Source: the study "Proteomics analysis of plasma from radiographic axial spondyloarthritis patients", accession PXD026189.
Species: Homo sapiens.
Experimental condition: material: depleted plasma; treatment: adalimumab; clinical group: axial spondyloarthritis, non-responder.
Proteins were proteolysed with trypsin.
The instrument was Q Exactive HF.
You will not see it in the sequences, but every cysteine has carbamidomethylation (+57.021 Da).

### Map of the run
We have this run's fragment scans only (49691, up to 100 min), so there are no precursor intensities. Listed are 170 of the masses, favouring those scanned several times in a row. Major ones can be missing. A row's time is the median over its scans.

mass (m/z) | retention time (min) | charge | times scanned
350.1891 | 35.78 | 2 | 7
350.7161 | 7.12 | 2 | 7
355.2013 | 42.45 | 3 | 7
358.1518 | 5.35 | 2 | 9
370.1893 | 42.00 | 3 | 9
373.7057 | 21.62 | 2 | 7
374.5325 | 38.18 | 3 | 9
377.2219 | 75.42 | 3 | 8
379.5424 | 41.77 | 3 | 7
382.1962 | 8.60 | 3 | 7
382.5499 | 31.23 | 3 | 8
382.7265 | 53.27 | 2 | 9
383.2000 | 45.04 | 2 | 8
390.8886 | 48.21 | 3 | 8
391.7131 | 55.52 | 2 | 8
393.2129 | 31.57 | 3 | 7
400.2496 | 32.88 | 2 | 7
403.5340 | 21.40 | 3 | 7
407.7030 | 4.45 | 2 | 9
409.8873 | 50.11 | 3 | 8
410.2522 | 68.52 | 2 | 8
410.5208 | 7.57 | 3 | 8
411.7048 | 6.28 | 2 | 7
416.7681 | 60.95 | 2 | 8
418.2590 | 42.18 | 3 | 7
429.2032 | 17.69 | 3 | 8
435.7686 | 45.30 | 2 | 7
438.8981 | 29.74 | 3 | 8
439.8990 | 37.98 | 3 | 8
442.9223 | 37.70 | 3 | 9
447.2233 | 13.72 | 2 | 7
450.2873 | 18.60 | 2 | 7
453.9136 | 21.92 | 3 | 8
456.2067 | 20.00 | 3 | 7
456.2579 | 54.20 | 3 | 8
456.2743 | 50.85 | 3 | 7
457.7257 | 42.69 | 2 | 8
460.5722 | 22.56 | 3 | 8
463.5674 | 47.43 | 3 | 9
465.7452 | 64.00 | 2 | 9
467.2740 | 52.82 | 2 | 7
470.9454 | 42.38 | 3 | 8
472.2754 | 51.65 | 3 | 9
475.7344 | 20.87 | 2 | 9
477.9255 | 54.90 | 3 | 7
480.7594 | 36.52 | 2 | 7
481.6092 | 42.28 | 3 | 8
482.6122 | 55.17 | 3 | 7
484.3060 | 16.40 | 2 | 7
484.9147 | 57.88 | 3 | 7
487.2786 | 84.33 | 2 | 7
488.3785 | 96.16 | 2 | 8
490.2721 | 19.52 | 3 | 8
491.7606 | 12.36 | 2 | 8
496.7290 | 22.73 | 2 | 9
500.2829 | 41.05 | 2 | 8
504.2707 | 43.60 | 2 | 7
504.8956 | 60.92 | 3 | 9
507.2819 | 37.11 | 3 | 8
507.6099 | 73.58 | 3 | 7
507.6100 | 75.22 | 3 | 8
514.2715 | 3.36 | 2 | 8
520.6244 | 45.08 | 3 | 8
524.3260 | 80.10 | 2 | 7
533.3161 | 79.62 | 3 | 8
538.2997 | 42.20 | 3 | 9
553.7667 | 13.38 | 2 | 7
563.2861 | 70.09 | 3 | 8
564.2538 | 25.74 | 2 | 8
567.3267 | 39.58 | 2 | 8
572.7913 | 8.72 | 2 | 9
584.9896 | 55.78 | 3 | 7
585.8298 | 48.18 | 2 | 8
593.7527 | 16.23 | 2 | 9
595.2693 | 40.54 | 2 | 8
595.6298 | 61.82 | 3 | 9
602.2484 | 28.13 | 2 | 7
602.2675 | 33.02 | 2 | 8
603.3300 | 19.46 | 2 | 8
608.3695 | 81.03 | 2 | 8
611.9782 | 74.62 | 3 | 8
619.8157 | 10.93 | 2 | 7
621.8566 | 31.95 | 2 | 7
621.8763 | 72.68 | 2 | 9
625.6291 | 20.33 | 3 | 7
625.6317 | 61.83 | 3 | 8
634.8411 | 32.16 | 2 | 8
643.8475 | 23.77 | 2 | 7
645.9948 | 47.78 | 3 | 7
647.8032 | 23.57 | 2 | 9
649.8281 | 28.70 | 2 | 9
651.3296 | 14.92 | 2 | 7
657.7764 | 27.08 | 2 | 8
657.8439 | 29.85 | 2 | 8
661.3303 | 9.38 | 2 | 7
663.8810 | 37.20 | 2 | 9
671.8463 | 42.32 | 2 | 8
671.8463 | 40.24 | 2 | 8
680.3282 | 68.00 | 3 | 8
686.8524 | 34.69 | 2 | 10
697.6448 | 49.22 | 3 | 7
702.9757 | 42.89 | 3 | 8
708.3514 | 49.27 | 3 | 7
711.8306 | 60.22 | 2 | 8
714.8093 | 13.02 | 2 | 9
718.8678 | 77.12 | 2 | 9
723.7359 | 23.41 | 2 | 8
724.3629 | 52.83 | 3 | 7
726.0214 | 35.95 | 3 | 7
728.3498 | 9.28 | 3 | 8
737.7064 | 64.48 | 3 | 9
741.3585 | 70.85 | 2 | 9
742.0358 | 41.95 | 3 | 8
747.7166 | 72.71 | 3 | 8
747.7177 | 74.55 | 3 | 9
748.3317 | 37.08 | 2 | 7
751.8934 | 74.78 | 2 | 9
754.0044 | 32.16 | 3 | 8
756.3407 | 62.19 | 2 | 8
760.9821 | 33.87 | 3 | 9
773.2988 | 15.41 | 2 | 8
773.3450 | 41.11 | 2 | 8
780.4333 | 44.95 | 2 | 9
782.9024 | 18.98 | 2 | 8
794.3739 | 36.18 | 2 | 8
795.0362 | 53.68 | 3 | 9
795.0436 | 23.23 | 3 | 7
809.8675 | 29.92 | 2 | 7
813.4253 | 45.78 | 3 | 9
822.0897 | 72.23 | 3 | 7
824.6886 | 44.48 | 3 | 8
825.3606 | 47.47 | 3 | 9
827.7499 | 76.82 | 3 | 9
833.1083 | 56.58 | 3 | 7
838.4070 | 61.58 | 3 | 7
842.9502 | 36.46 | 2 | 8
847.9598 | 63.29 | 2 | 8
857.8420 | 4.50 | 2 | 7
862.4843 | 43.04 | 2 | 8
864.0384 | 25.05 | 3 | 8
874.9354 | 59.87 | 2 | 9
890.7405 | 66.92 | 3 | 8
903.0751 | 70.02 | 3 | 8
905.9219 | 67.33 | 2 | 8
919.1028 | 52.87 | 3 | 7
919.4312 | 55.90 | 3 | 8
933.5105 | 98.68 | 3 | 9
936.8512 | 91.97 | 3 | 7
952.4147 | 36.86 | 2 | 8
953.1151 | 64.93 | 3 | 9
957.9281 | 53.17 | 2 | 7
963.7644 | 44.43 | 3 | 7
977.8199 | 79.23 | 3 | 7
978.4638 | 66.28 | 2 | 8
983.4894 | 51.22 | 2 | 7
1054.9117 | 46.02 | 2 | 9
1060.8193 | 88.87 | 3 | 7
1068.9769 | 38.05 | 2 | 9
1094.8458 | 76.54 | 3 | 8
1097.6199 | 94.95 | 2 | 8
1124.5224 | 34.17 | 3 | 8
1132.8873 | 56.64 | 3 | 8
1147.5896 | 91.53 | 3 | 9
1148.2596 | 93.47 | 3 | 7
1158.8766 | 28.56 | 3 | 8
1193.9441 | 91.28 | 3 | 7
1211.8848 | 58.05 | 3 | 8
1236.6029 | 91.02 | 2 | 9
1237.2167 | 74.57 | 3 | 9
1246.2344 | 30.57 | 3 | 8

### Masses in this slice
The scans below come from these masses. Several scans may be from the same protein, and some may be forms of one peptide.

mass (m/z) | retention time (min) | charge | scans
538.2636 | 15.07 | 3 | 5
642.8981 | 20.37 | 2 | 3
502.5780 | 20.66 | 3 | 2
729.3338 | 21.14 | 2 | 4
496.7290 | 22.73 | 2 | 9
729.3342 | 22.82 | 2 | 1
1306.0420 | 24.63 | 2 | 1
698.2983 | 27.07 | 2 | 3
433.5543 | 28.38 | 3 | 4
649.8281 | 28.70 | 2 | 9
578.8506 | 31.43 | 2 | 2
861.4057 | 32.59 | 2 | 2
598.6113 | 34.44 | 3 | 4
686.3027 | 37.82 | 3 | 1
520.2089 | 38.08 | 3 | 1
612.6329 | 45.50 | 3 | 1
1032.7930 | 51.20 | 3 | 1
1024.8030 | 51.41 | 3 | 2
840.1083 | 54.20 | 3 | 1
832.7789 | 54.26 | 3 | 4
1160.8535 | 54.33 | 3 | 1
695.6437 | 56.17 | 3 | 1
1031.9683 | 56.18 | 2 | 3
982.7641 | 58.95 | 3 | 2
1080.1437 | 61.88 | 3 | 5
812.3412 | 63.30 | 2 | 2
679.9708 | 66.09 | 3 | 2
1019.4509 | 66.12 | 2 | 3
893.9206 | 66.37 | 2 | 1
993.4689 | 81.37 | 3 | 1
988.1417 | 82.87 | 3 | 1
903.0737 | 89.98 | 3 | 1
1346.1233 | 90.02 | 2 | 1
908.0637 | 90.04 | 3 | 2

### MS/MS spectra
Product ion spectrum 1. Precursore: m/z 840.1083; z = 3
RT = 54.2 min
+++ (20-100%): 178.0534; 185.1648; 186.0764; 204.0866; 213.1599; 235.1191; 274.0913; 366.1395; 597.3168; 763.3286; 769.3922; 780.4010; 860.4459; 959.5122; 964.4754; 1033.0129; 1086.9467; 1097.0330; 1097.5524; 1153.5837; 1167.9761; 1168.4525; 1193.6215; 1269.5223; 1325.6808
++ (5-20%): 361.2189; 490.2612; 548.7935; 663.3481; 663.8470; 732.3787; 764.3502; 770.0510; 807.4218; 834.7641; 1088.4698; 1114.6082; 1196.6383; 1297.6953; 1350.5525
Marked peaks:
361.2189: y3 +VSR
490.2612: y4 +E
732.3787: y6 +EI
860.4459: y7 +Q
959.5122: y8 +V
548.7935: y9++ +H
1193.6215: y10 +P
597.3168: y10++
964.4754: y16++
1033.0129: y17++ +H
1097.0330: y19++ +GA
1153.5837: y20++ +L
769.3922: y20+++
213.1599: b2 +VI
1325.6808: b12
663.3481: b12++
780.4010: b14++ +PH
185.1648: a2
235.1191: int(PH)
663.8470: b12++ isotope
Interpretation: VILGAHQEVNLEPHVQEIEVSR and a sodium ion in place of a proton (+21.982 Da), position not fixed by the fragments
Est. probability: 0.90
Protein: Plasminogen (PLG, P00747)

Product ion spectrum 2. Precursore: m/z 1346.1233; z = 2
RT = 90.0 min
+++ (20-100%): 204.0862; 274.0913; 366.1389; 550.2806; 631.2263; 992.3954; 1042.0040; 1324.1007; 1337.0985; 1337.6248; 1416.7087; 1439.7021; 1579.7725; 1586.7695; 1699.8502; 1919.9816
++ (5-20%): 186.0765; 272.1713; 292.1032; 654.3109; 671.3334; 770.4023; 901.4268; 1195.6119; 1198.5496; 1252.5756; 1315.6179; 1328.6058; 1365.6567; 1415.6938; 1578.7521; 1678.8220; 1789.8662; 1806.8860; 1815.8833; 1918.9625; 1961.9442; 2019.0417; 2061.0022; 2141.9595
Marked peaks:
272.1713: y2 +PR
550.2806: y4 +MF
1439.7021: y12
1586.7695: y13 +F
1699.8502: y14 +I
1961.9442: y16 +FD
2061.0022: y17 +V
631.2263: b6
992.3954: b9 +VFD
2141.9595: b19
1337.6248: parent-NH3++
Interpretation: GVYSSDVFDIFPGTYQTLEMFPR + a sodium ion in place of a proton (+21.982 Da) (site open)
Est. probability: 0.40
Protein: Ceruloplasmin (CP, P00450), if the peptide is right

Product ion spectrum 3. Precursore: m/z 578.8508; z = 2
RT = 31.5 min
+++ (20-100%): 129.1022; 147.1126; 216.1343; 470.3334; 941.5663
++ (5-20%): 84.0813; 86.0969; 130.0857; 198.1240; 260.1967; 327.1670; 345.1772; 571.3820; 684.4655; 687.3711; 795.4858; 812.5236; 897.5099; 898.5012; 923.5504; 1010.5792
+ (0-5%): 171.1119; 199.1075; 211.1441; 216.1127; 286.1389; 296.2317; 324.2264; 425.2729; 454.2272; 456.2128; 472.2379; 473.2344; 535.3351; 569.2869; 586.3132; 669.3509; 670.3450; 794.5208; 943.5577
Marked peaks:
147.1126: y1 +K
260.1967: y2 +I
470.3334: y4 +PL
571.3820: y5 +T
684.4655: y6 +L
812.5236: y7 +Q
941.5663: y8 +E
535.3351: y9++ +K
216.1343: b2 +SK
345.1772: b3 +E
473.2344: b4 +Q
586.3132: b5 +L
687.3711: b6 +T
897.5099: b8 +PL
1010.5792: b9 +I
129.1022: y1-H2O
130.0857: y1-NH3
794.5208: y7-H2O
923.5504: y8-H2O
198.1240: b2-H2O
199.1075: b2-NH3
327.1670: b3-H2O
456.2128: b4-NH3
569.2869: b5-NH3
669.3509: b6-H2O
670.3450: b6-NH3
211.1441: int(PL)
324.2264: int(PLI)
425.2729: int(LTPL)
472.2379: int(EQLT)
84.0813: Imm-K-NH3
86.0969: Imm-L/I
Interpretation: SKEQLTPLIK
Est. probability: 0.99
Protein: Apolipoprotein A-II (APOA2, P02652)

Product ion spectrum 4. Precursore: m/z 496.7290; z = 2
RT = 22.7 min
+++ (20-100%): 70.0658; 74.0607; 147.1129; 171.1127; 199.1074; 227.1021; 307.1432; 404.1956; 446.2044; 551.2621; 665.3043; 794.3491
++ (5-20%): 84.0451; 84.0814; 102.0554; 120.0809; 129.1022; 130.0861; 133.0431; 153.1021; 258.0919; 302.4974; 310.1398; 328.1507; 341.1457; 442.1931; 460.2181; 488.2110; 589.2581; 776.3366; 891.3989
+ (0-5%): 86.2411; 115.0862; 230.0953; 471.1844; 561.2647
Marked peaks:
147.1129: y1 +K
307.1432: y2 +C
404.1956: y3 +P
551.2621: y4 +F
665.3043: y5 +N
794.3491: y6 +E
891.3989: y7 +P
446.2044: y7++
199.1074: b2 +TP
328.1507: b3 +E
442.1931: b4 +N
589.2581: b5 +F
129.1022: y1-H2O
130.0861: y1-NH3
776.3366: y6-H2O
310.1398: b3-H2O
74.0607: a1
171.1127: a2
561.2647: a5
488.2110: parent-NH3++
227.1021: int(PE)
230.0953: int(PC-CO)
258.0919: int(PC)
341.1457: int(PEN)
70.0658: Imm-P
84.0451: Imm-E-H2O
84.0814: Imm-K-NH3
102.0554: Imm-E
120.0809: Imm-F
133.0431: Imm-C(cam)
Interpretation: TPENFPCK
Est. probability: 0.99
Protein: Plasminogen (PLG, P00747)

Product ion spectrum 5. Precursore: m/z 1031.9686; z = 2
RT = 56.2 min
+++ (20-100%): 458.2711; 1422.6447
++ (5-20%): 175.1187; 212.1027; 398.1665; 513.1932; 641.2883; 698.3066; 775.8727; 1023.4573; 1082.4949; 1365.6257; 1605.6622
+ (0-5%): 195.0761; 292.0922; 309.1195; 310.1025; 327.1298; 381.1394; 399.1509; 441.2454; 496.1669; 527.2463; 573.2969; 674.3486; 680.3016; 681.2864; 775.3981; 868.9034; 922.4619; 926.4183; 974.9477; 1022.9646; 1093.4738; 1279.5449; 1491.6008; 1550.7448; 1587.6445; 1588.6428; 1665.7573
Marked peaks:
175.1187: y1 +R
458.2711: y4 +PSV
573.2969: y5 +D
674.3486: y6 +T
775.3981: y7 +T
922.4619: y8 +F
1082.4949: y9 +C
1365.6257: y11 +PW
1422.6447: y12 +G
1550.7448: y13 +K
775.8727: y13++
1665.7573: y14 +D
868.9034: y15++ +A
926.4183: y16++ +D
974.9477: y17++ +P
212.1027: b2 +NP
327.1298: b3 +D
398.1665: b4 +A
513.1932: b5 +D
641.2883: b6 +K
698.3066: b7 +G
1605.6622: b14
441.2454: y4-NH3
195.0761: b2-NH3
309.1195: b3-H2O
310.1025: b3-NH3
381.1394: b4-NH3
496.1669: b5-NH3
680.3016: b7-H2O
681.2864: b7-NH3
1587.6445: b14-H2O
1588.6428: b14-NH3
1022.9646: parent-H2O++
1023.4573: parent-NH3++
399.1509: int(PDAD)
527.2463: int(PDADK)
Interpretation: NPDADKGPWCFTTDPSVR
Est. probability: 0.99
Protein: Plasminogen (PLG, P00747)

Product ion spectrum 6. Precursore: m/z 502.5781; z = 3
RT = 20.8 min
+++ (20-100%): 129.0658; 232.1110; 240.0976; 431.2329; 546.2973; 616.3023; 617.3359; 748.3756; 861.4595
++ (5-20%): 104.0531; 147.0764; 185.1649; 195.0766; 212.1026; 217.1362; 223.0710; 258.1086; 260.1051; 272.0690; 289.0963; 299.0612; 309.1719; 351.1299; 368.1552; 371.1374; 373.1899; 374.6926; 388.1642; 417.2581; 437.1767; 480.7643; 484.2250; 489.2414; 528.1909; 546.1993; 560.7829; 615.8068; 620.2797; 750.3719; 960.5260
Marked peaks:
417.2581: y3 +NRK
546.2973: y4 +E
617.3359: y5 +A
309.1719: y5++
748.3756: y6 +M
374.6926: y6++
861.4595: y7 +I
431.2329: y7++
960.5260: y8 +V
480.7643: y8++
560.7829: y9++ +C
258.1086: b2 +EQ
546.1993: b4 +QC
615.8068: y10-H2O++
616.3023: y10-NH3++
240.0976: b2-H2O
368.1552: b3-H2O
528.1909: b4-H2O
232.1110: int(CV-CO)
260.1051: int(CV)
289.0963: int(QC)
373.1899: int(CVI)
388.1642: int(QCV)
104.0531: Imm-M
Interpretation: EQQCVIMAENRK
Est. probability: 0.99
Protein: Plasminogen (PLG, P00747) (or a close relative)

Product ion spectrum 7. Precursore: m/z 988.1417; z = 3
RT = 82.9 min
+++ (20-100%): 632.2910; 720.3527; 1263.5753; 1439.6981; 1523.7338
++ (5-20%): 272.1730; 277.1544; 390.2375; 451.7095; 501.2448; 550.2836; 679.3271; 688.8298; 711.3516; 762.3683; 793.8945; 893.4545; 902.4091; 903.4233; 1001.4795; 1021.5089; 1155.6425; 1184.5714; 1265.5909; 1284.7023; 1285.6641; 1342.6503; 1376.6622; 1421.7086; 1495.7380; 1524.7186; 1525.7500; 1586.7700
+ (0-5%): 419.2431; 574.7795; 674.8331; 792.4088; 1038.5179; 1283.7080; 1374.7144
Marked peaks:
272.1730: y2 +PR
419.2431: y3 +F
550.2836: y4 +M
679.3271: y5 +E
792.4088: y6 +L
893.4545: y7 +T
1021.5089: y8 +Q
1184.5714: y9 +Y
1342.6503: y11 +GT
1439.6981: y12 +P
720.3527: y12++
1586.7700: y13 +F
793.8945: y13++
902.4091: b8
451.7095: b8++
1001.4795: b9 +V
501.2448: b9++
574.7795: b10++ +F
1263.5753: b11 +D
632.2910: b11++
1376.6622: b12 +I
688.8298: b12++
1523.7338: b13 +F
762.3683: b13++
711.3516: y12-H2O++
1495.7380: a13
Interpretation: HRGVYSSDVFDIFPGTYQTLEMFPR
Est. probability: 0.99
Protein: Ceruloplasmin (CP, P00450)

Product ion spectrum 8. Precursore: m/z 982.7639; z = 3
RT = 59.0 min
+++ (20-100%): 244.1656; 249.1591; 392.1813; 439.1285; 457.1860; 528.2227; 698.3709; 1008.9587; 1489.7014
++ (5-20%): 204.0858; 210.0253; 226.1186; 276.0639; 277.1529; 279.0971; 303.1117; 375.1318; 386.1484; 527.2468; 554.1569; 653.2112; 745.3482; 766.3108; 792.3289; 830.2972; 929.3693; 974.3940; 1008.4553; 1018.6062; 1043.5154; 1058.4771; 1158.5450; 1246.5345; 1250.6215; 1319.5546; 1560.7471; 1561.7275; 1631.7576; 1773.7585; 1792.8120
Marked peaks:
244.1656: y2 +PK
698.3709: y6
1043.5154: y9 +CGK
1158.5450: y10 +D
1489.7014: y13 +PSF
745.3482: y13++
1560.7471: y14 +A
1631.7576: y15 +A
1008.9587: y18++ +PQC
1058.4771: y19++ +V
277.1529: b2 +LY
392.1813: b3 +D
830.2972: b6 +YCD
929.3693: b7 +V
1773.7585: y16-H2O
249.1591: a2
226.1186: int(PQ)
276.0639: int(CD)
279.0971: int(YD)
303.1117: int(CAA)
375.1318: int(CDV)
386.1484: int(PQC)
439.1285: int(DYC)
457.1860: int(PQCA)
528.2227: int(PQCAA)
554.1569: int(DYCD)
Interpretation: LYDYCDVPQCAAPSFDCGKPQ(deam)VEPK via the M+1 peak
Est. probability: 0.90
Protein: Plasminogen (PLG, P00747)

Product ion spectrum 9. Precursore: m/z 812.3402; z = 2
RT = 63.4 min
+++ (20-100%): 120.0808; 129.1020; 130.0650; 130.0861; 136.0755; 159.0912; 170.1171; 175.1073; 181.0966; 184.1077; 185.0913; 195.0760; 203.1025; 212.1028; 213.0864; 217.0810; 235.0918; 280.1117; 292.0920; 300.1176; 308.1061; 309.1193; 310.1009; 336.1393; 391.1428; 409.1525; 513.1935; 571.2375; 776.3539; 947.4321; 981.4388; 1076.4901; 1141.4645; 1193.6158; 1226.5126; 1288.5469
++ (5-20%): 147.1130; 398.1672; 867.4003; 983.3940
Relative to scan 5, this peptide measures about 439.26 Da lighter. The peaks in common include scan 5's b2, b4 and b5. Moved by the same mass: that scan's y6 to 235.0918 (y2 here), y7 to 336.1393 (y3 here), y12 to 983.3940 (y8 here), y14 to 1226.5126 (y10 here).
Marked peaks:
235.0918: y2 +TD
336.1393: y3 +T
983.3940: y8
1226.5126: y10 +DK
212.1028: b2 +NP
398.1672: b4 +DA
513.1935: b5 +D
981.4388: b9
1141.4645: b10 +C
571.2375: b10++
1288.5469: b11 +F
217.0810: y2-H2O
195.0760: b2-NH3
309.1193: b3-H2O
310.1009: b3-NH3
184.1077: a2
175.1073: int(TT-CO)
185.0913: int(PD-CO)
203.1025: int(TT)
213.0864: int(PD)
280.1117: int(CF-CO)
308.1061: int(CF)
391.1428: int(CFT-H2O)
409.1525: int(CFT)
120.0808: Imm-F
159.0912: Imm-W
Interpretation: NPDADKGPWCFTTD
Est. probability: 0.99
Protein: Plasminogen (PLG, P00747)

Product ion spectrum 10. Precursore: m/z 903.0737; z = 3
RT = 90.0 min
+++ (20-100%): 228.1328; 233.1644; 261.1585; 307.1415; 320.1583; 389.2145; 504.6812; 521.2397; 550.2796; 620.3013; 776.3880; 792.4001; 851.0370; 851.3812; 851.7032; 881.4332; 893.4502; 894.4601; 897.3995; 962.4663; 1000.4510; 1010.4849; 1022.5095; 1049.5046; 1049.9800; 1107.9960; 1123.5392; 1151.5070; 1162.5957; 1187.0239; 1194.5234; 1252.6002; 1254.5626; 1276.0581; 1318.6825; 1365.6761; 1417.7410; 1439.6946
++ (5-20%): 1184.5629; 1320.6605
Marked peaks:
550.2796: y4
792.4001: y6 +LE
893.4502: y7 +T
1184.5629: y9 +YQ
1439.6946: y12 +PGT
1000.4510: y16++
1049.9800: y17++ +V
1194.5234: y20++ +SSD
1276.0581: y21++ +Y
851.0370: y21+++
320.1583: b3 +GVY
897.3995: parent-NH3+++
521.2397: int(LEMF)
Interpretation: GVYSSDVFDIFPGTYQTLEMFPR + a calcium ion in place of two protons (+37.947 Da) (site open)
Est. probability: 0.40
Protein: Ceruloplasmin (CP, P00450), if the peptide is right

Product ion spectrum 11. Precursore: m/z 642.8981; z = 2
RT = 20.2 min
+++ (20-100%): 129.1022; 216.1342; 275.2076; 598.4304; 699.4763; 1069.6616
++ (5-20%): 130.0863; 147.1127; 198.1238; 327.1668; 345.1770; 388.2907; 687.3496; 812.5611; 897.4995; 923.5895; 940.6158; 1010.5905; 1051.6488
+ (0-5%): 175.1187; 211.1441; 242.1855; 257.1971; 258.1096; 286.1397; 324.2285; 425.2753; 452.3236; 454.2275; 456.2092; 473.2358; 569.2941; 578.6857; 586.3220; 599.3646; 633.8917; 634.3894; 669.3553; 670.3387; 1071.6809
Against scan 3, this peptide measures about 128.09 Da heavier. The peaks in common include scan 3's b2, b3, b4, b5, b8, b9 and y1. Shifted by that mass: scan 3's y2 to 388.2907 (y3 here), y4 to 598.4304 (y5 here), y5 to 699.4763 (y6 here), y6 to 812.5611 (y7 here), y7 to 940.6158 (y8 here).
Marked peaks:
147.1127: y1 +K
275.2076: y2 +K
388.2907: y3 +I
598.4304: y5 +PL
699.4763: y6 +T
812.5611: y7 +L
940.6158: y8 +Q
1069.6616: y9 +E
216.1342: b2 +SK
345.1770: b3 +E
473.2358: b4 +Q
586.3220: b5 +L
897.4995: b8 +TPL
1010.5905: b9 +I
129.1022: y1-H2O
130.0863: y1-NH3
257.1971: y2-H2O
923.5895: y8-NH3
1051.6488: y9-H2O
198.1238: b2-H2O
327.1668: b3-H2O
456.2092: b4-NH3
569.2941: b5-NH3
669.3553: b6-H2O
670.3387: b6-NH3
633.8917: parent-H2O++
634.3894: parent-NH3++
211.1441: int(PL)
242.1855: int(IK)
258.1096: int(EQ)
324.2285: int(PLI)
425.2753: int(LTPL)
452.3236: int(PLIK)
Interpretation: SKEQLTPLIKK
Est. probability: 0.99
Protein: Apolipoprotein A-II (APOA2, P02652)

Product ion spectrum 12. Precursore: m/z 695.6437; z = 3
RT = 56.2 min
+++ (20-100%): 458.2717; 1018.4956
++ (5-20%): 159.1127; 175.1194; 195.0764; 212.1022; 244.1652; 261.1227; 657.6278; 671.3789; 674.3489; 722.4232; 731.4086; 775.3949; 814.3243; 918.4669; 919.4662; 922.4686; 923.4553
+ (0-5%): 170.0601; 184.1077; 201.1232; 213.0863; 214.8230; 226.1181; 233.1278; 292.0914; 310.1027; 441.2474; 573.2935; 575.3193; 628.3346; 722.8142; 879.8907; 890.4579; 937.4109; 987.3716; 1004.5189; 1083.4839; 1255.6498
Marked peaks:
175.1194: y1 +R
458.2717: y4 +PSV
573.2935: y5 +D
674.3489: y6 +T
775.3949: y7 +T
922.4686: y8 +F
879.8907: y15++
937.4109: y16++ +D
657.6278: y17+++ +P
212.1022: b2 +NP
814.3243: b14++
441.2474: y4-NH3
195.0764: b2-NH3
310.1027: b3-NH3
184.1077: a2
213.0863: int(PD)
Interpretation: NPDADKGPWCFTTDPSVR with a sodium ion in place of a proton (+21.982 Da); the site is not settled
Est. probability: 0.40
Protein: Plasminogen (PLG, P00747), if the peptide is right

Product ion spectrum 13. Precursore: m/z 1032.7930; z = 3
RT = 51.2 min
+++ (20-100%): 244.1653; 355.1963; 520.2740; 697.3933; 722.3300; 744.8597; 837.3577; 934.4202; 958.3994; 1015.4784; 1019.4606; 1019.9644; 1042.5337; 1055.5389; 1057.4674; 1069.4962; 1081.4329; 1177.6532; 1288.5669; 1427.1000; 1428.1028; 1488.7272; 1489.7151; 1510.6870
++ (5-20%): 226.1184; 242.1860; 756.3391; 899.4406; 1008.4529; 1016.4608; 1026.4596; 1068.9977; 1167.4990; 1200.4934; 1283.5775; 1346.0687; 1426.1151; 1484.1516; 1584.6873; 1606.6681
Marked peaks:
244.1653: y2 +PK
697.3933: y6
1042.5337: y9 +CGK
1488.7272: y13
744.8597: y13++
1008.4529: y18++
1428.1028: y24++
242.1860: b2 +KL
520.2740: b4 +YD
1081.4329: b8
1200.4934: b20++
1427.1000: b24++
355.1963: y3-H2O
226.1184: int(PQ)
Interpretation: KLYDYCDVPQCAAPSFDCGKPQVEPK with an aluminium ion in place of three protons (+23.958 Da); the site is not settled
Est. probability: 0.40
Protein: Plasminogen (PLG, P00747), if the peptide is right

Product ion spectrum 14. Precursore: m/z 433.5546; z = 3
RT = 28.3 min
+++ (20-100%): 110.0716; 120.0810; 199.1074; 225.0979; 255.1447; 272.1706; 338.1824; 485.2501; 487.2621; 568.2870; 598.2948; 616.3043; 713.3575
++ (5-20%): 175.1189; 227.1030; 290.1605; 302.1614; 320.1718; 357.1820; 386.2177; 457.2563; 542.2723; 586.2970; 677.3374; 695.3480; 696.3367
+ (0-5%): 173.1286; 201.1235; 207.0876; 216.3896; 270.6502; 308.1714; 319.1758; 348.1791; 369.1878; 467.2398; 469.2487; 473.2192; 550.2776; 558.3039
Marked peaks:
175.1189: y1 +R
272.1706: y2 +P
386.2177: y3 +N
487.2621: y4 +T
616.3043: y5 +E
713.3575: y6 +P
357.1820: y6++
225.0979: b2 +HS
338.1824: b3 +I
485.2501: b4 +F
586.2970: b5 +T
255.1447: y2-NH3
369.1878: y3-NH3
469.2487: y4-H2O
598.2948: y5-H2O
695.3480: y6-H2O
696.3367: y6-NH3
348.1791: y6-H2O++
207.0876: b2-H2O
320.1718: b3-H2O
467.2398: b4-H2O
568.2870: b5-H2O
457.2563: a4
558.3039: a5
173.1286: int(SI-CO)
199.1074: int(TP)
201.1235: int(SI)
227.1030: int(PE)
110.0716: Imm-H
120.0810: Imm-F
Interpretation: HSIFTPETNPR
Est. probability: 0.99
Protein: Plasminogen (PLG, P00747)

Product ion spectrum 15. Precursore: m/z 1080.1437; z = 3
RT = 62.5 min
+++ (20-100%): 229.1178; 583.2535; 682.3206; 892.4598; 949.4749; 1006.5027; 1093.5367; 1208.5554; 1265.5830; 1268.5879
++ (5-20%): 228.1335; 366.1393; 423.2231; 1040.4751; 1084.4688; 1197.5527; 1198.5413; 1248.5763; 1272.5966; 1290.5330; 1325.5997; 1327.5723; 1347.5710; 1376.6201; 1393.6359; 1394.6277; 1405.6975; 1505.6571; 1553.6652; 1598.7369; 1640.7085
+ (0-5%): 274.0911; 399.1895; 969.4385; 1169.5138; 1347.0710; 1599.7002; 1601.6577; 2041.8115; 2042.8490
Marked peaks:
423.2231: y3 +FEK
583.2535: y4 +C
682.3206: y5 +V
892.4598: y7 +PL
949.4749: y8 +G
1006.5027: y9 +G
1093.5367: y10 +S
1208.5554: y11 +D
1265.5830: y12 +G
1393.6359: y13 +Q
1553.6652: y14 +C
1640.7085: y15 +S
1290.5330: y25++
1347.0710: y26++ +L
1505.6571: y29++ +STE
229.1178: b2 +VQ(deam)
1084.4688: b10
1197.5527: b11 +L
1268.5879: b12 +A
1325.5997: b13 +G
1598.7369: b16 +GTD
1248.5763: y12-NH3
1376.6201: y13-NH3
399.1895: b4-H2O
1347.5710: y26++ isotope
Interpretation: VQ(deam)STELCAGHLAGGTDSCQGDSGGPLVCFEK
Est. probability: 0.95
Protein: Plasminogen (PLG, P00747)

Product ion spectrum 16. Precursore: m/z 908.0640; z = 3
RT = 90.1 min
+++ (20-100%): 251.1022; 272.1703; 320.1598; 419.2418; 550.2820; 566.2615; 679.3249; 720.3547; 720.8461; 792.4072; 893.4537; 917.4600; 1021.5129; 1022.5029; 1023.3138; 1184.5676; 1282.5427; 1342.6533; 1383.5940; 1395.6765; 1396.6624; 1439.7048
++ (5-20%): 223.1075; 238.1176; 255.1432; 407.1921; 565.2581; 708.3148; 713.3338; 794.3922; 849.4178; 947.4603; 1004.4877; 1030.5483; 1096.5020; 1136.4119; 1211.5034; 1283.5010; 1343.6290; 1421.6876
Compared with scan 7, this peptide measures about 240.23 Da lighter. Shared peaks include that scan's y5, y6, y7, y8, y9, y11, y12 and y12++. Moved by the same mass: that scan's b12 to 1136.4119 (b10 here).
Marked peaks:
272.1703: y2 +PR
419.2418: y3 +F
550.2820: y4 +M
679.3249: y5 +E
792.4072: y6 +L
893.4537: y7 +T
1021.5129: y8 +Q
1184.5676: y9 +Y
1342.6533: y11 +GT
1439.7048: y12 +P
720.3547: y12++
320.1598: b3 +GVY
407.1921: b4 +S
708.3148: b7 +SDV
1023.3138: b9 +FD(fe)
1136.4119: b10 +I
255.1432: y2-NH3
1004.4877: y8-NH3
1421.6876: y12-H2O
223.1075: int(YS-CO)
251.1022: int(YS)
Interpretation: GVYSSDVFDIFPGTYQTLEMFPR + an iron(III) ion in place of three protons (+52.911 Da) (site open)
Est. probability: 0.90
Protein: Ceruloplasmin (CP, P00450)

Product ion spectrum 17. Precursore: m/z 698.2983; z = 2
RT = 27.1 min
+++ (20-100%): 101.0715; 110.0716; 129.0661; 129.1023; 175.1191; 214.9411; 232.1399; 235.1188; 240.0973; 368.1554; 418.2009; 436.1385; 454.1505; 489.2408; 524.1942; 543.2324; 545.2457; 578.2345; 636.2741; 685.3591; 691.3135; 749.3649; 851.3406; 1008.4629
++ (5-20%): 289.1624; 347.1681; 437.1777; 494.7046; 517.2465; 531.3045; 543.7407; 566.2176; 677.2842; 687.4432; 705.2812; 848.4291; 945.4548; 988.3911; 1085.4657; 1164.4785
Marked peaks:
175.1191: y1 +R
289.1624: y2 +N
418.2009: y3 +E
489.2408: y4 +A
636.2741: y5 +M(ox)
749.3649: y6 +I
848.4291: y7 +V
1008.4629: y8 +C
685.3591: y6-CH4SO
Interpretation: EQ(deam)Q(deam)CVIM(ox)AENR
Est. probability: 0.65
Also possible: EQQ(deam)CVIM(ox)AENR via the M+1 peak (prob. 0.25)
Protein: Plasminogen (PLG, P00747) (or a close relative)

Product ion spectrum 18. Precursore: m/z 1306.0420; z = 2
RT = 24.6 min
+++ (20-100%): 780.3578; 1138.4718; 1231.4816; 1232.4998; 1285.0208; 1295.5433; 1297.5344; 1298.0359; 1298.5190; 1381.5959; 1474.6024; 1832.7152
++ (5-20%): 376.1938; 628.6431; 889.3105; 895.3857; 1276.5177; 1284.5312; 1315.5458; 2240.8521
Marked peaks: none made
Interpretation: no confident match

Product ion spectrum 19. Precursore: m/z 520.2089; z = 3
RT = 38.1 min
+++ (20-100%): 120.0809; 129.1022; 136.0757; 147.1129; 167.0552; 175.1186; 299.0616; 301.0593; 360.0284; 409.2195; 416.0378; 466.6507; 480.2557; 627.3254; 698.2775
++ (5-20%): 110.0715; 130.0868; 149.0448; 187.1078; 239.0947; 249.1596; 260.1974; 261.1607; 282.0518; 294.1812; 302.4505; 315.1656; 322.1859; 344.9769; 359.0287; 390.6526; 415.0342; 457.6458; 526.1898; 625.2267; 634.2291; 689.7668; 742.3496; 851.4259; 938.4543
Marked peaks:
175.1186: y1 +R
322.1859: y2 +F
409.2195: y3 +S
480.2557: y4 +A
627.3254: y5 +F
742.3496: y6 +D
634.2291: y10++
698.2775: y11++ +K
466.6507: b7++
625.2267: y10-H2O++
689.7668: y11-NH3++
457.6458: b7-H2O++
120.0809: Imm-F
136.0757: Imm-Y
Interpretation: YKEENDDFASFR, carrying a calcium ion in place of two protons (+37.947 Da) at an undetermined site
Est. probability: 0.90
Protein: Histidine-rich glycoprotein (HRG, P04196)

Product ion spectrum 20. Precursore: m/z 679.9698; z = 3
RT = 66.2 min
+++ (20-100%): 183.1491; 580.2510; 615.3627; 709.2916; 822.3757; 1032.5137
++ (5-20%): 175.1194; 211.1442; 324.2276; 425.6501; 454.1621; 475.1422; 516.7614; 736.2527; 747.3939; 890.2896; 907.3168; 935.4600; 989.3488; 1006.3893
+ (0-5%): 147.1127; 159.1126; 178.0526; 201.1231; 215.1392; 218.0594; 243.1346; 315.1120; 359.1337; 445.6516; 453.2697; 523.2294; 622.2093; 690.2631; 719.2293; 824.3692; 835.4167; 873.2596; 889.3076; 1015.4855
Marked peaks:
175.1194: y1 +R
523.2294: y4 +TSC
580.2510: y5 +G
709.2916: y6 +E
822.3757: y7 +L
935.4600: y8 +I
1032.5137: y9 +P
516.7614: y9++
218.0594: b2 +CG
315.1120: b3 +P
475.1422: b4 +C
622.2093: b5 +F
736.2527: b6 +N
907.3168: b8 +NG
1006.3893: b9 +V
1015.4855: y9-NH3
719.2293: b6-NH3
889.3076: b8-H2O
890.2896: b8-NH3
183.1491: int(PI-CO)
211.1442: int(PI)
215.1392: int(LE-CO)
243.1346: int(LE)
324.2276: int(PIL)
453.2697: int(PILE)
690.2631: int(PCFNNG)
Interpretation: CGPCFNNGVPILEGTSCR
Est. probability: 0.99
Protein: Complement component C8 alpha chain (C8A, P07357)

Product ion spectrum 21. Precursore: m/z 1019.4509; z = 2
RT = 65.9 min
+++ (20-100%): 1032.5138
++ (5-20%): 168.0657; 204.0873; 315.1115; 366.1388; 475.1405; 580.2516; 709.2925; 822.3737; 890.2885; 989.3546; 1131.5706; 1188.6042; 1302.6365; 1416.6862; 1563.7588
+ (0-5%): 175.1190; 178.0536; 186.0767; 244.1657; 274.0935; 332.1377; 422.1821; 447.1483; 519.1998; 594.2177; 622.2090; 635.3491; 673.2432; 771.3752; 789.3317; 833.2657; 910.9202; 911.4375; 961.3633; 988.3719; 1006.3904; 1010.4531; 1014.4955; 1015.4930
Same neutral mass as scan 20, at another charge and at about the same time. Recurring here: scan 20's b4, b5, b9, y1, y5, y6, y7 and y9.
Marked peaks:
175.1190: y1 +R
422.1821: y3 +SC
580.2516: y5 +GT
709.2925: y6 +E
822.3737: y7 +L
1032.5138: y9 +PI
1131.5706: y10 +V
1188.6042: y11 +G
1302.6365: y12 +N
1416.6862: y13 +N
1563.7588: y14 +F
910.9202: y16++ +PC
315.1115: b3 +CGP
475.1405: b4 +C
622.2090: b5 +F
1006.3904: b9
1014.4955: y9-H2O
1015.4930: y9-NH3
833.2657: b7-NH3
890.2885: b8-NH3
988.3719: b9-H2O
989.3546: b9-NH3
447.1483: a4
594.2177: a5
1010.4531: parent-H2O++
519.1998: int(PCFN)
Interpretation: CGPCFNNGVPILEGTSCR
Est. probability: 0.99
Protein: Complement component C8 alpha chain (C8A, P07357)

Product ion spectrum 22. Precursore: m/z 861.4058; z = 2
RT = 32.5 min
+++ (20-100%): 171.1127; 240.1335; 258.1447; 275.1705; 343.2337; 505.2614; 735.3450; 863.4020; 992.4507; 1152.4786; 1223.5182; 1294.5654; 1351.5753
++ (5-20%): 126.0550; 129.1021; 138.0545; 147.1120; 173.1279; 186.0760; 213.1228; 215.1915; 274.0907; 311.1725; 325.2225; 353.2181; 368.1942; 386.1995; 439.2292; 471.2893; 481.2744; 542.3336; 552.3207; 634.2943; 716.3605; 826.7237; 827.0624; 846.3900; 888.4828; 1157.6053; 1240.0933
Marked peaks:
147.1120: y1 +K
275.1705: y3 +GA
505.2614: y5 +TE
634.2943: y6 +Q(deam)
735.3450: y7 +T
863.4020: y8 +Q
992.4507: y9 +E
1152.4786: y10 +C
1223.5182: y11 +A
1294.5654: y12 +A
1351.5753: y13 +G
171.1127: b2 +LG
258.1447: b3 +S
129.1021: y1-H2O
386.1995: y4-H2O
846.3900: y8-NH3
240.1335: b3-H2O
353.2181: b4-H2O
481.2744: b6-H2O
552.3207: b7-H2O
Interpretation: LGSLGAACEQTQ(deam)TEGAK
Est. probability: 0.98
Protein: Complement component C8 alpha chain (C8A, P07357)

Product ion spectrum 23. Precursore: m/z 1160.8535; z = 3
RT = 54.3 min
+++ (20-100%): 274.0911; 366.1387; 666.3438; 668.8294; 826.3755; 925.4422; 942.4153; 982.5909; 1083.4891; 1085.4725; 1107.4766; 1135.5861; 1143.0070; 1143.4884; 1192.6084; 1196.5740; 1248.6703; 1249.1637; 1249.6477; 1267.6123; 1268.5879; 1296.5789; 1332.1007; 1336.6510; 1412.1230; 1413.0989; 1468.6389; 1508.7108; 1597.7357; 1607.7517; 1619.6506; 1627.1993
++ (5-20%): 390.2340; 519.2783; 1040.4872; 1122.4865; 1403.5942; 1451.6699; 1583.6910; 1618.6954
Marked peaks:
390.2340: y3 +KDK
519.2783: y4 +E
666.3438: y5 +F
826.3755: y6 +C
925.4422: y7 +V
1135.5861: y9 +PL
1192.6084: y10 +G
1249.6477: y11 +G
1336.6510: y12 +S
668.8294: y12++
1451.6699: y13 +D
1508.7108: y14 +G
942.4153: y17++ +SCQ
1107.4766: y21++
1143.0070: y22++ +A
1296.5789: y25++ +GHL
1332.1007: y26++ +A
1412.1230: y27++ +C
1468.6389: y28++ +L
1583.6910: y30++ +TE
1627.1993: y31++ +S
1083.4891: b10
1196.5740: b11 +L
1267.6123: b12 +A
1597.7357: b16
1403.5942: y27-NH3++
1618.6954: y31-NH3++
Interpretation: VQSTELCAGHLAGGTDSCQGDSGGPLVCFEKDK
Est. probability: 0.99
Protein: Plasminogen (PLG, P00747)

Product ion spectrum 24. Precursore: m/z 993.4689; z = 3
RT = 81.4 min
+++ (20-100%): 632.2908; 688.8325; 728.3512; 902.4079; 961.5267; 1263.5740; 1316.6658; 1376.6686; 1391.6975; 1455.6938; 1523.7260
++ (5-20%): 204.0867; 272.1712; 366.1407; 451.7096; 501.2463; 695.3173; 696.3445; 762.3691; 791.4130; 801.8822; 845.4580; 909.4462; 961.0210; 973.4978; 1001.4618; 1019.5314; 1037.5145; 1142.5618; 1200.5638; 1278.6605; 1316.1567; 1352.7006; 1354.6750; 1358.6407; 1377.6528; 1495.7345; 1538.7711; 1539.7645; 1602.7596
Against scan 7, the neutral mass is about 15.98 Da heavier. Recurring here: that scan's b9++, b11, b11++, b12, b12++, b13, b13++ and y2. Moved by the same mass: scan 7's y5 to 695.3173, y7 to 909.4462, y9 to 1200.5638, y11 to 1358.6407, y12 to 1455.6938.
Marked peaks:
272.1712: y2 +PR
695.3173: y5 +EM(ox)F
909.4462: y7 +TL
1037.5145: y8 +Q
1200.5638: y9 +Y
1358.6407: y11 +GT
1455.6938: y12 +P
728.3512: y12++
1602.7596: y13 +F
801.8822: y13++
902.4079: b8
451.7096: b8++
501.2463: b9++ +V
1263.5740: b11 +FD
632.2908: b11++
1376.6686: b12 +I
688.8325: b12++
1523.7260: b13 +F
762.3691: b13++
1142.5618: b20++
1391.6975: y12-CH4SO
1538.7711: y13-CH4SO
1495.7345: a13
1539.7645: y13-CH4SO isotope
Interpretation: HRGVYSSDVFDIFPGTYQTLEM(ox)FPR
Est. probability: 0.90
Protein: Ceruloplasmin (CP, P00450)

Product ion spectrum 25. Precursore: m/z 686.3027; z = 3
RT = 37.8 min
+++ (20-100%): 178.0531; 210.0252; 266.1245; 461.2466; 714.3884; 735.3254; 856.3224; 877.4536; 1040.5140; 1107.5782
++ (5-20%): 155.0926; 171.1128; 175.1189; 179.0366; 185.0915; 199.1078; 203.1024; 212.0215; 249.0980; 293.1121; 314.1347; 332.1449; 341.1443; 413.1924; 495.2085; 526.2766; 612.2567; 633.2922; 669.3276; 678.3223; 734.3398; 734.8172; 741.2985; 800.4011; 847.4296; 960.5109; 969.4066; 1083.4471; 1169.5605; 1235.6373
Marked peaks:
175.1189: y1 +R
612.2567: y4 +NYC
741.2985: y5 +E
856.3224: y6 +D
969.4066: y7 +L
1083.4471: y8 +N
734.8172: y11++ +PCK
199.1078: b2 +TP
171.1128: a2
735.3254: y11++ isotope
Interpretation: TPENFPCKNLDENYCR
Est. probability: 0.99
Protein: Plasminogen (PLG, P00747)
Likely co-fragmented peptide: HQFLLTGDTQGR, 2+, precursor 686.85. Ions: b2 266.1245, b3 413.1924, y4 461.2466, b4 526.2766, y6 633.2922, y7 734.3398, y8 847.4296, y9 960.5109, y10 1107.5782, y11 1235.6373

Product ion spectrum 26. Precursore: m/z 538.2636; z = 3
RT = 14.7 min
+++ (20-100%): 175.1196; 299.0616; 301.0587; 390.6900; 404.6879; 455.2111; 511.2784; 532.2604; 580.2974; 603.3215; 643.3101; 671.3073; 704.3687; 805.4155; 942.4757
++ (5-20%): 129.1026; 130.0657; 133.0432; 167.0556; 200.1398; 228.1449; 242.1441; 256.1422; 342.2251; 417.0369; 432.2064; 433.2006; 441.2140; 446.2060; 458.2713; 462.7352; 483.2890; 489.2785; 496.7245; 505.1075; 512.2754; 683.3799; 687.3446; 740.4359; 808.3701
Marked peaks:
175.1196: y1 +R
489.2785: y4 +SQV
603.3215: y5 +N
704.3687: y6 +T
805.4155: y7 +T
942.4757: y8 +H
228.1449: b2 +RA
511.2784: b4 +PW
256.1422: b4++
671.3073: b5 +C
808.3701: b6 +H
404.6879: b6++
455.2111: b7++ +T
687.3446: y6-NH3
462.7352: y8-H2O++
446.2060: b7-H2O++
496.7245: b8-H2O++
643.3101: a5
532.2604: parent-H2O+++
133.0432: Imm-C(cam)
Interpretation: RAPWCHTTNSQVR
Est. probability: 0.99
Protein: Plasminogen (PLG, P00747)

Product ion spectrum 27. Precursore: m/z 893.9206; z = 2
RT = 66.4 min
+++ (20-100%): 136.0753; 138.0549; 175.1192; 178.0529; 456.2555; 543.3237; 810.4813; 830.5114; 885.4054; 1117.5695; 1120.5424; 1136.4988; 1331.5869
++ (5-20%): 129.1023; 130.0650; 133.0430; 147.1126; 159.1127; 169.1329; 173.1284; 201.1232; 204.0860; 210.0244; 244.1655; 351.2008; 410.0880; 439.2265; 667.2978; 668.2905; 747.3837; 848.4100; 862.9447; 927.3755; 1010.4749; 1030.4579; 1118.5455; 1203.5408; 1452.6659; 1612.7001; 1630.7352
Marked peaks:
175.1192: y1 +R
667.2978: y5
927.3755: y7 +ME
1203.5408: y9 +YL
1331.5869: y10 +Q
1630.7352: y13 +ALD
456.2555: b4
747.3837: b6 +QY
1120.5424: b9 +LME
1612.7001: b13
439.2265: b4-NH3
885.4054: parent-NH3++
133.0430: Imm-C(cam)
136.0753: Imm-Y
Interpretation: RALDQYLMEFNACR
Est. probability: 0.99
Protein: Complement component C8 alpha chain (C8A, P07357)

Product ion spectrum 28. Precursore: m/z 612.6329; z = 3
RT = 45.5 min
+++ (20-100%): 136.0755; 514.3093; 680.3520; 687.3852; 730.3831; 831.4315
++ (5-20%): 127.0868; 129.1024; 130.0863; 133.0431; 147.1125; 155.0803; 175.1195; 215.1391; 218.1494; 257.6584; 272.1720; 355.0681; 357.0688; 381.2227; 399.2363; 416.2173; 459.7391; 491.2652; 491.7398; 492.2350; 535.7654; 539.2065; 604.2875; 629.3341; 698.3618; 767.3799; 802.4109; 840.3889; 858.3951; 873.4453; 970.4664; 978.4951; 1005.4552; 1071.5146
Marked peaks:
175.1195: y1 +R
514.3093: y4 +PNK
257.6584: y4++
629.3341: y5 +D
730.3831: y6 +T
831.4315: y7 +T
416.2173: y7++
978.4951: y8 +F
399.2363: b3 +ELR
698.3618: b5 +PW(ox)
858.3951: b6 +C
1005.4552: b7 +F
604.2875: b9++ +TT
381.2227: b3-H2O
680.3520: b5-H2O
840.3889: b6-H2O
215.1391: a2
133.0431: Imm-C(cam)
Interpretation: ELRPW(ox)CFTTDPNKR
Est. probability: 0.70
Also possible: ELRP(ox)WCFTTDPNKR (prob. 0.05)
Protein: Plasminogen (PLG, P00747), if the peptide is right

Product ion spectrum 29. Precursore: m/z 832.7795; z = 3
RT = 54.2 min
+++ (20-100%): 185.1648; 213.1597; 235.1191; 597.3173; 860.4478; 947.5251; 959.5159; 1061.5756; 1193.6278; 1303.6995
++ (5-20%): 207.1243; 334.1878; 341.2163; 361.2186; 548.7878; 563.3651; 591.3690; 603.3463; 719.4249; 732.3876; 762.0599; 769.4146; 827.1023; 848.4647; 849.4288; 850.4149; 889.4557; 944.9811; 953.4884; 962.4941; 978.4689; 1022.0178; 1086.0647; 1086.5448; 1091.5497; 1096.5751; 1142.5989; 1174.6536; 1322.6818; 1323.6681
Against scan 1, the neutral mass is about 21.99 Da lighter. Recurring here: scan 1's b2, y3, y6, y7, y8, y9++, y10 and y10++. Moved by the same mass, divided by the ion's charge: that scan's b12 to 1303.6995, b14++ to 769.4146, y16++ to 953.4884, y17++ to 1022.0178, y20++ to 1142.5989.
Marked peaks:
361.2186: y3 +VSR
603.3463: y5 +IE
732.3876: y6 +E
860.4478: y7 +Q
959.5159: y8 +V
1096.5751: y9 +H
548.7878: y9++
1193.6278: y10 +P
597.3173: y10++
1322.6818: y11 +E
889.4557: y15++
953.4884: y16++ +Q
1022.0178: y17++ +H
1142.5989: y20++ +LGA
762.0599: y20+++
213.1597: b2 +VI
591.3690: b6
719.4249: b7 +Q
848.4647: b8 +E
947.5251: b9 +V
1061.5756: b10 +N
1174.6536: b11 +L
1303.6995: b12 +E
769.4146: b14++ +PH
944.9811: y16-NH3++
185.1648: a2
563.3651: a6
827.1023: parent-NH3+++
207.1243: int(PH-CO)
235.1191: int(PH)
334.1878: int(PHV)
Interpretation: VILGAHQEVNLEPHVQEIEVSR
Est. probability: 0.99
Protein: Plasminogen (PLG, P00747)

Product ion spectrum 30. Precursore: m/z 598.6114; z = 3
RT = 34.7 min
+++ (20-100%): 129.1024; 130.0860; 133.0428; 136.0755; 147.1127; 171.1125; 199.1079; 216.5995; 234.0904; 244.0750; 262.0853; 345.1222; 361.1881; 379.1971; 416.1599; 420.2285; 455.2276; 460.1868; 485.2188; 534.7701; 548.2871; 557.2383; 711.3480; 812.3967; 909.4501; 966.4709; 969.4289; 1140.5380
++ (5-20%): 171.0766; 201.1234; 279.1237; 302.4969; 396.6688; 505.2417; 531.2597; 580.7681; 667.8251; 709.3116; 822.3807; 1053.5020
Marked peaks:
147.1127: y1 +K
420.2285: y3 +CL
548.2871: y4 +Q
711.3480: y5 +Y
812.3967: y6 +T
909.4501: y7 +P
455.2276: y7++
966.4709: y8 +G
1053.5020: y9 +S
1140.5380: y10 +S
667.8251: y12++ +PP
262.0853: b2 +CT
460.1868: b4 +TP
557.2383: b5 +P
129.1024: y1-H2O
130.0860: y1-NH3
531.2597: y4-NH3
244.0750: b2-H2O
345.1222: b3-H2O
133.0428: a1
234.0904: a2
171.1125: int(TP-CO)
199.1079: int(TP)
379.1971: int(PPPS)
136.0755: Imm-Y
Interpretation: CTTPPPSSGPTYQCLK
Est. probability: 0.99
Protein: Plasminogen (PLG, P00747)

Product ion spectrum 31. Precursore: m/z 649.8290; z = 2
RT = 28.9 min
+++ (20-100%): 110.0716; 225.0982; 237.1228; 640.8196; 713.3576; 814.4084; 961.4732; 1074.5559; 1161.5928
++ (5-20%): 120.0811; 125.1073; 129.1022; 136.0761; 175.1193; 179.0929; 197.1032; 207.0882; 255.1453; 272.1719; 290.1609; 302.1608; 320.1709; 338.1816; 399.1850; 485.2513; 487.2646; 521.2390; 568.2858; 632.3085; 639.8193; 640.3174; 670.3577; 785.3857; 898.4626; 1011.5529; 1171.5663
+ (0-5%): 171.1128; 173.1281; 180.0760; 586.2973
The same neutral mass as scan 14, at another charge. Recurring here: scan 14's b2, b3, b4, b5, y1, y2, y4 and y6.
Marked peaks:
175.1193: y1 +R
272.1719: y2 +P
487.2646: y4 +TN
713.3576: y6 +PE
814.4084: y7 +T
961.4732: y8 +F
1074.5559: y9 +I
1161.5928: y10 +S
225.0982: b2 +HS
338.1816: b3 +I
485.2513: b4 +F
586.2973: b5 +T
255.1453: y2-NH3
207.0882: b2-H2O
320.1709: b3-H2O
568.2858: b5-H2O
197.1032: a2
640.8196: parent-H2O++
110.0716: Imm-H
120.0811: Imm-F
Interpretation: HSIFTPETNPR
Est. probability: 0.99
Protein: Plasminogen (PLG, P00747)

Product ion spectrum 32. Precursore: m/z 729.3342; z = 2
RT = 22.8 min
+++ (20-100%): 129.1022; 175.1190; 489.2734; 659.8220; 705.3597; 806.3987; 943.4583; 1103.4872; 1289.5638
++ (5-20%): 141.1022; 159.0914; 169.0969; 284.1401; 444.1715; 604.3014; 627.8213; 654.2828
Marked peaks:
175.1190: y1 +R
489.2734: y4 +SQV
604.3014: y5 +N(deam)
705.3597: y6 +T
806.3987: y7 +T
943.4583: y8 +H
1103.4872: y9 +C
1289.5638: y10 +W
169.0969: b2 +AP
141.1022: a2
284.1401: int(PW)
444.1715: int(PWC)
159.0914: Imm-W
Interpretation: APWCHTTN(deam)SQVR
Est. probability: 0.90
Also possible: APWCHTTNSQ(deam)VR (prob. 0.05)
Protein: Plasminogen (PLG, P00747)

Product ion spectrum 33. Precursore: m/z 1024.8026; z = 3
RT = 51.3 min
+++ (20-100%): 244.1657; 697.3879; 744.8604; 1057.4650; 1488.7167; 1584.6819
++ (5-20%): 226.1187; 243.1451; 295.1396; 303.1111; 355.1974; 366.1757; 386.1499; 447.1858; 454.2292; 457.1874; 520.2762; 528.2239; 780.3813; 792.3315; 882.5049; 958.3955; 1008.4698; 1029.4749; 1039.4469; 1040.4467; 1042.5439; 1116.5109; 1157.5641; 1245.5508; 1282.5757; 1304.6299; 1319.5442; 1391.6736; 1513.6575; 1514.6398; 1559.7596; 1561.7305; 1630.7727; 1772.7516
Marked peaks:
244.1657: y2 +PK
697.3879: y6
882.5049: y8 +GK
1042.5439: y9 +C
1157.5641: y10 +D
1304.6299: y11 +F
1391.6736: y12 +S
1488.7167: y13 +P
744.8604: y13++
1559.7596: y14 +A
780.3813: y14++
1008.4698: y18++
520.2762: b4
958.3955: b7 +YCD
1057.4650: b8 +V
1282.5757: b10 +PQ
1513.6575: b12 +CA
1584.6819: b13 +A
355.1974: y3-H2O
1039.4469: b8-H2O
1040.4467: b8-NH3
1029.4749: a8
226.1187: int(PQ)
303.1111: int(CAA)
386.1499: int(PQC)
447.1858: int(PSFD)
454.2292: int(PQVE)
457.1874: int(PQCA)
528.2239: int(PQCAA)
Interpretation: KLYDYCDVPQCAAPSFDCGKPQVEPK
Est. probability: 0.99
Protein: Plasminogen (PLG, P00747)

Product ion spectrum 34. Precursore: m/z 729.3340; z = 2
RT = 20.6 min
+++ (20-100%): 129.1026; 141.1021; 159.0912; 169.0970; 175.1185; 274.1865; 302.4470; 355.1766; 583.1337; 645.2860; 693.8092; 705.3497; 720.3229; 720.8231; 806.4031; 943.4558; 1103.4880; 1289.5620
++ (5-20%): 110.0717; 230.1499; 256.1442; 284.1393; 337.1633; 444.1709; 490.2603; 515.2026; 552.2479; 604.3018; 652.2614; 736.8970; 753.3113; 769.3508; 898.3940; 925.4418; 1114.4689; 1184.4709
The same precursor as scan 32, but 2 min earlier. A modification may sit on another residue here, which would move the fragments between the two sites. Recurring here: scan 32's b2, y1, y5, y6, y7, y8, y9 and y10.
Marked peaks:
175.1185: y1 +R
274.1865: y2 +V
490.2603: y4 +SQ(deam)
604.3018: y5 +N
705.3497: y6 +T
806.4031: y7 +T
943.4558: y8 +H
1103.4880: y9 +C
552.2479: y9++
1289.5620: y10 +W
645.2860: y10++
693.8092: y11++ +P
169.0970: b2 +AP
355.1766: b3 +W
515.2026: b4 +C
652.2614: b5 +H
753.3113: b6 +T
1184.4709: b10
925.4418: y8-H2O
337.1633: b3-H2O
141.1021: a2
720.3229: parent-H2O++
720.8231: parent-NH3++
256.1442: int(PW-CO)
284.1393: int(PW)
444.1709: int(PWC)
110.0717: Imm-H
159.0912: Imm-W
Interpretation: APWCHTTNSQ(deam)VR
Est. probability: 0.98
Protein: Plasminogen (PLG, P00747)

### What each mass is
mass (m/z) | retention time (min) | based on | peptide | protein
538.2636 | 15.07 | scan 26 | RAPWCHTTNSQVR | PLG
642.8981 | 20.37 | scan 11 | SKEQLTPLIKK | APOA2
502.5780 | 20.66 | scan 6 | EQQCVIMAENRK | PLG (or a close relative)
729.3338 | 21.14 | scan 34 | APWCHTTNSQ(deam)VR | PLG
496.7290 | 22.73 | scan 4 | TPENFPCK | PLG
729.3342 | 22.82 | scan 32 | APWCHTTN(deam)SQVR (site uncertain) | PLG
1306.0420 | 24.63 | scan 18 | unknown | -
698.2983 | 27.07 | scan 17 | EQ(deam)Q(deam)CVIM(ox)AENR (uncertain) | PLG (or a close relative)
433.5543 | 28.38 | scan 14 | HSIFTPETNPR | PLG
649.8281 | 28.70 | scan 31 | HSIFTPETNPR | PLG
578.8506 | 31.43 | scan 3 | SKEQLTPLIK | APOA2
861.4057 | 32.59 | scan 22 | LGSLGAACEQTQ(deam)TEGAK | C8A
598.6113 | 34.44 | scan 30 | CTTPPPSSGPTYQCLK | PLG
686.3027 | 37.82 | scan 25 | TPENFPCKNLDENYCR | PLG
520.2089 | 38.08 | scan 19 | YKEENDDFASFR with a calcium ion in place of two protons (+37.947 Da); the site is not settled | HRG
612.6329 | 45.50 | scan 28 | ELRPW(ox)CFTTDPNKR (uncertain) | PLG, if the peptide is right
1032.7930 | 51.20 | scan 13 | KLYDYCDVPQCAAPSFDCGKPQVEPK + an aluminium ion in place of three protons (+23.958 Da) (site open) (only a guess) | PLG, if the peptide is right
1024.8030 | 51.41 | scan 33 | KLYDYCDVPQCAAPSFDCGKPQVEPK | PLG
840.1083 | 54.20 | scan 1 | VILGAHQEVNLEPHVQEIEVSR and a sodium ion in place of a proton (+21.982 Da), position not fixed by the fragments | PLG
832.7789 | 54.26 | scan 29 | VILGAHQEVNLEPHVQEIEVSR | PLG
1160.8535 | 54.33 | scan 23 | VQSTELCAGHLAGGTDSCQGDSGGPLVCFEKDK | PLG
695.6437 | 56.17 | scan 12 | NPDADKGPWCFTTDPSVR with a sodium ion in place of a proton (+21.982 Da); the site is not settled (only a guess) | PLG, if the peptide is right
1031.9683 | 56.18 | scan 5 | NPDADKGPWCFTTDPSVR | PLG
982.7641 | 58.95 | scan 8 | LYDYCDVPQCAAPSFDCGKPQ(deam)VEPK via the M+1 peak | PLG
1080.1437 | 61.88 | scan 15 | VQ(deam)STELCAGHLAGGTDSCQGDSGGPLVCFEK | PLG
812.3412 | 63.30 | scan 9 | NPDADKGPWCFTTD | PLG
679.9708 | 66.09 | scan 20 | CGPCFNNGVPILEGTSCR | C8A
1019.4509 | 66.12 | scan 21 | CGPCFNNGVPILEGTSCR | C8A
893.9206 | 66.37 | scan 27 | RALDQYLMEFNACR | C8A
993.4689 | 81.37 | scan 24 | HRGVYSSDVFDIFPGTYQTLEM(ox)FPR | CP
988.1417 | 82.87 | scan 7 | HRGVYSSDVFDIFPGTYQTLEMFPR | CP
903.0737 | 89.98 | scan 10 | GVYSSDVFDIFPGTYQTLEMFPR + a calcium ion in place of two protons (+37.947 Da) (site open) (only a guess) | CP, if the peptide is right
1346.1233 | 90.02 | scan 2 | GVYSSDVFDIFPGTYQTLEMFPR with a sodium ion in place of a proton (+21.982 Da) (unlocalised) (only a guess) | CP, if the peptide is right
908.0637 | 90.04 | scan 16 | GVYSSDVFDIFPGTYQTLEMFPR with an iron(III) ion in place of three protons (+52.911 Da); the site is not settled | CP

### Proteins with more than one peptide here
- Scans 1, 4, 5, 6, 8, 9, 14, 15, 17, 23, 25, 26, 29, 30, 31, 32, 33 and 34: 15 peptides of Plasminogen (PLG, P00747). These scans cover residues 70-81, 262-277, 310-325, 331-343, 428-445, 513-523, 550-575, 635-656 and 739-771 of its 810 residues. 2 of the peptides could also come from a close relative. Scans 12, 13 and 28 may belong here too.
- Scans 3 and 11: 2 peptides of Apolipoprotein A-II (APOA2, P02652). These scans cover residues 68-78 of its 100 residues.
- Scans 7, 16 and 24: 2 peptides of Ceruloplasmin (CP, P00450). These scans cover residues 1007-1031 of its 1065 residues. Scans 2 and 10 may belong here too.
- Scans 20, 21, 22 and 27: 3 peptides of Complement component C8 alpha chain (C8A, P07357). These scans cover residues 485-516 and 521-537 of its 584 residues.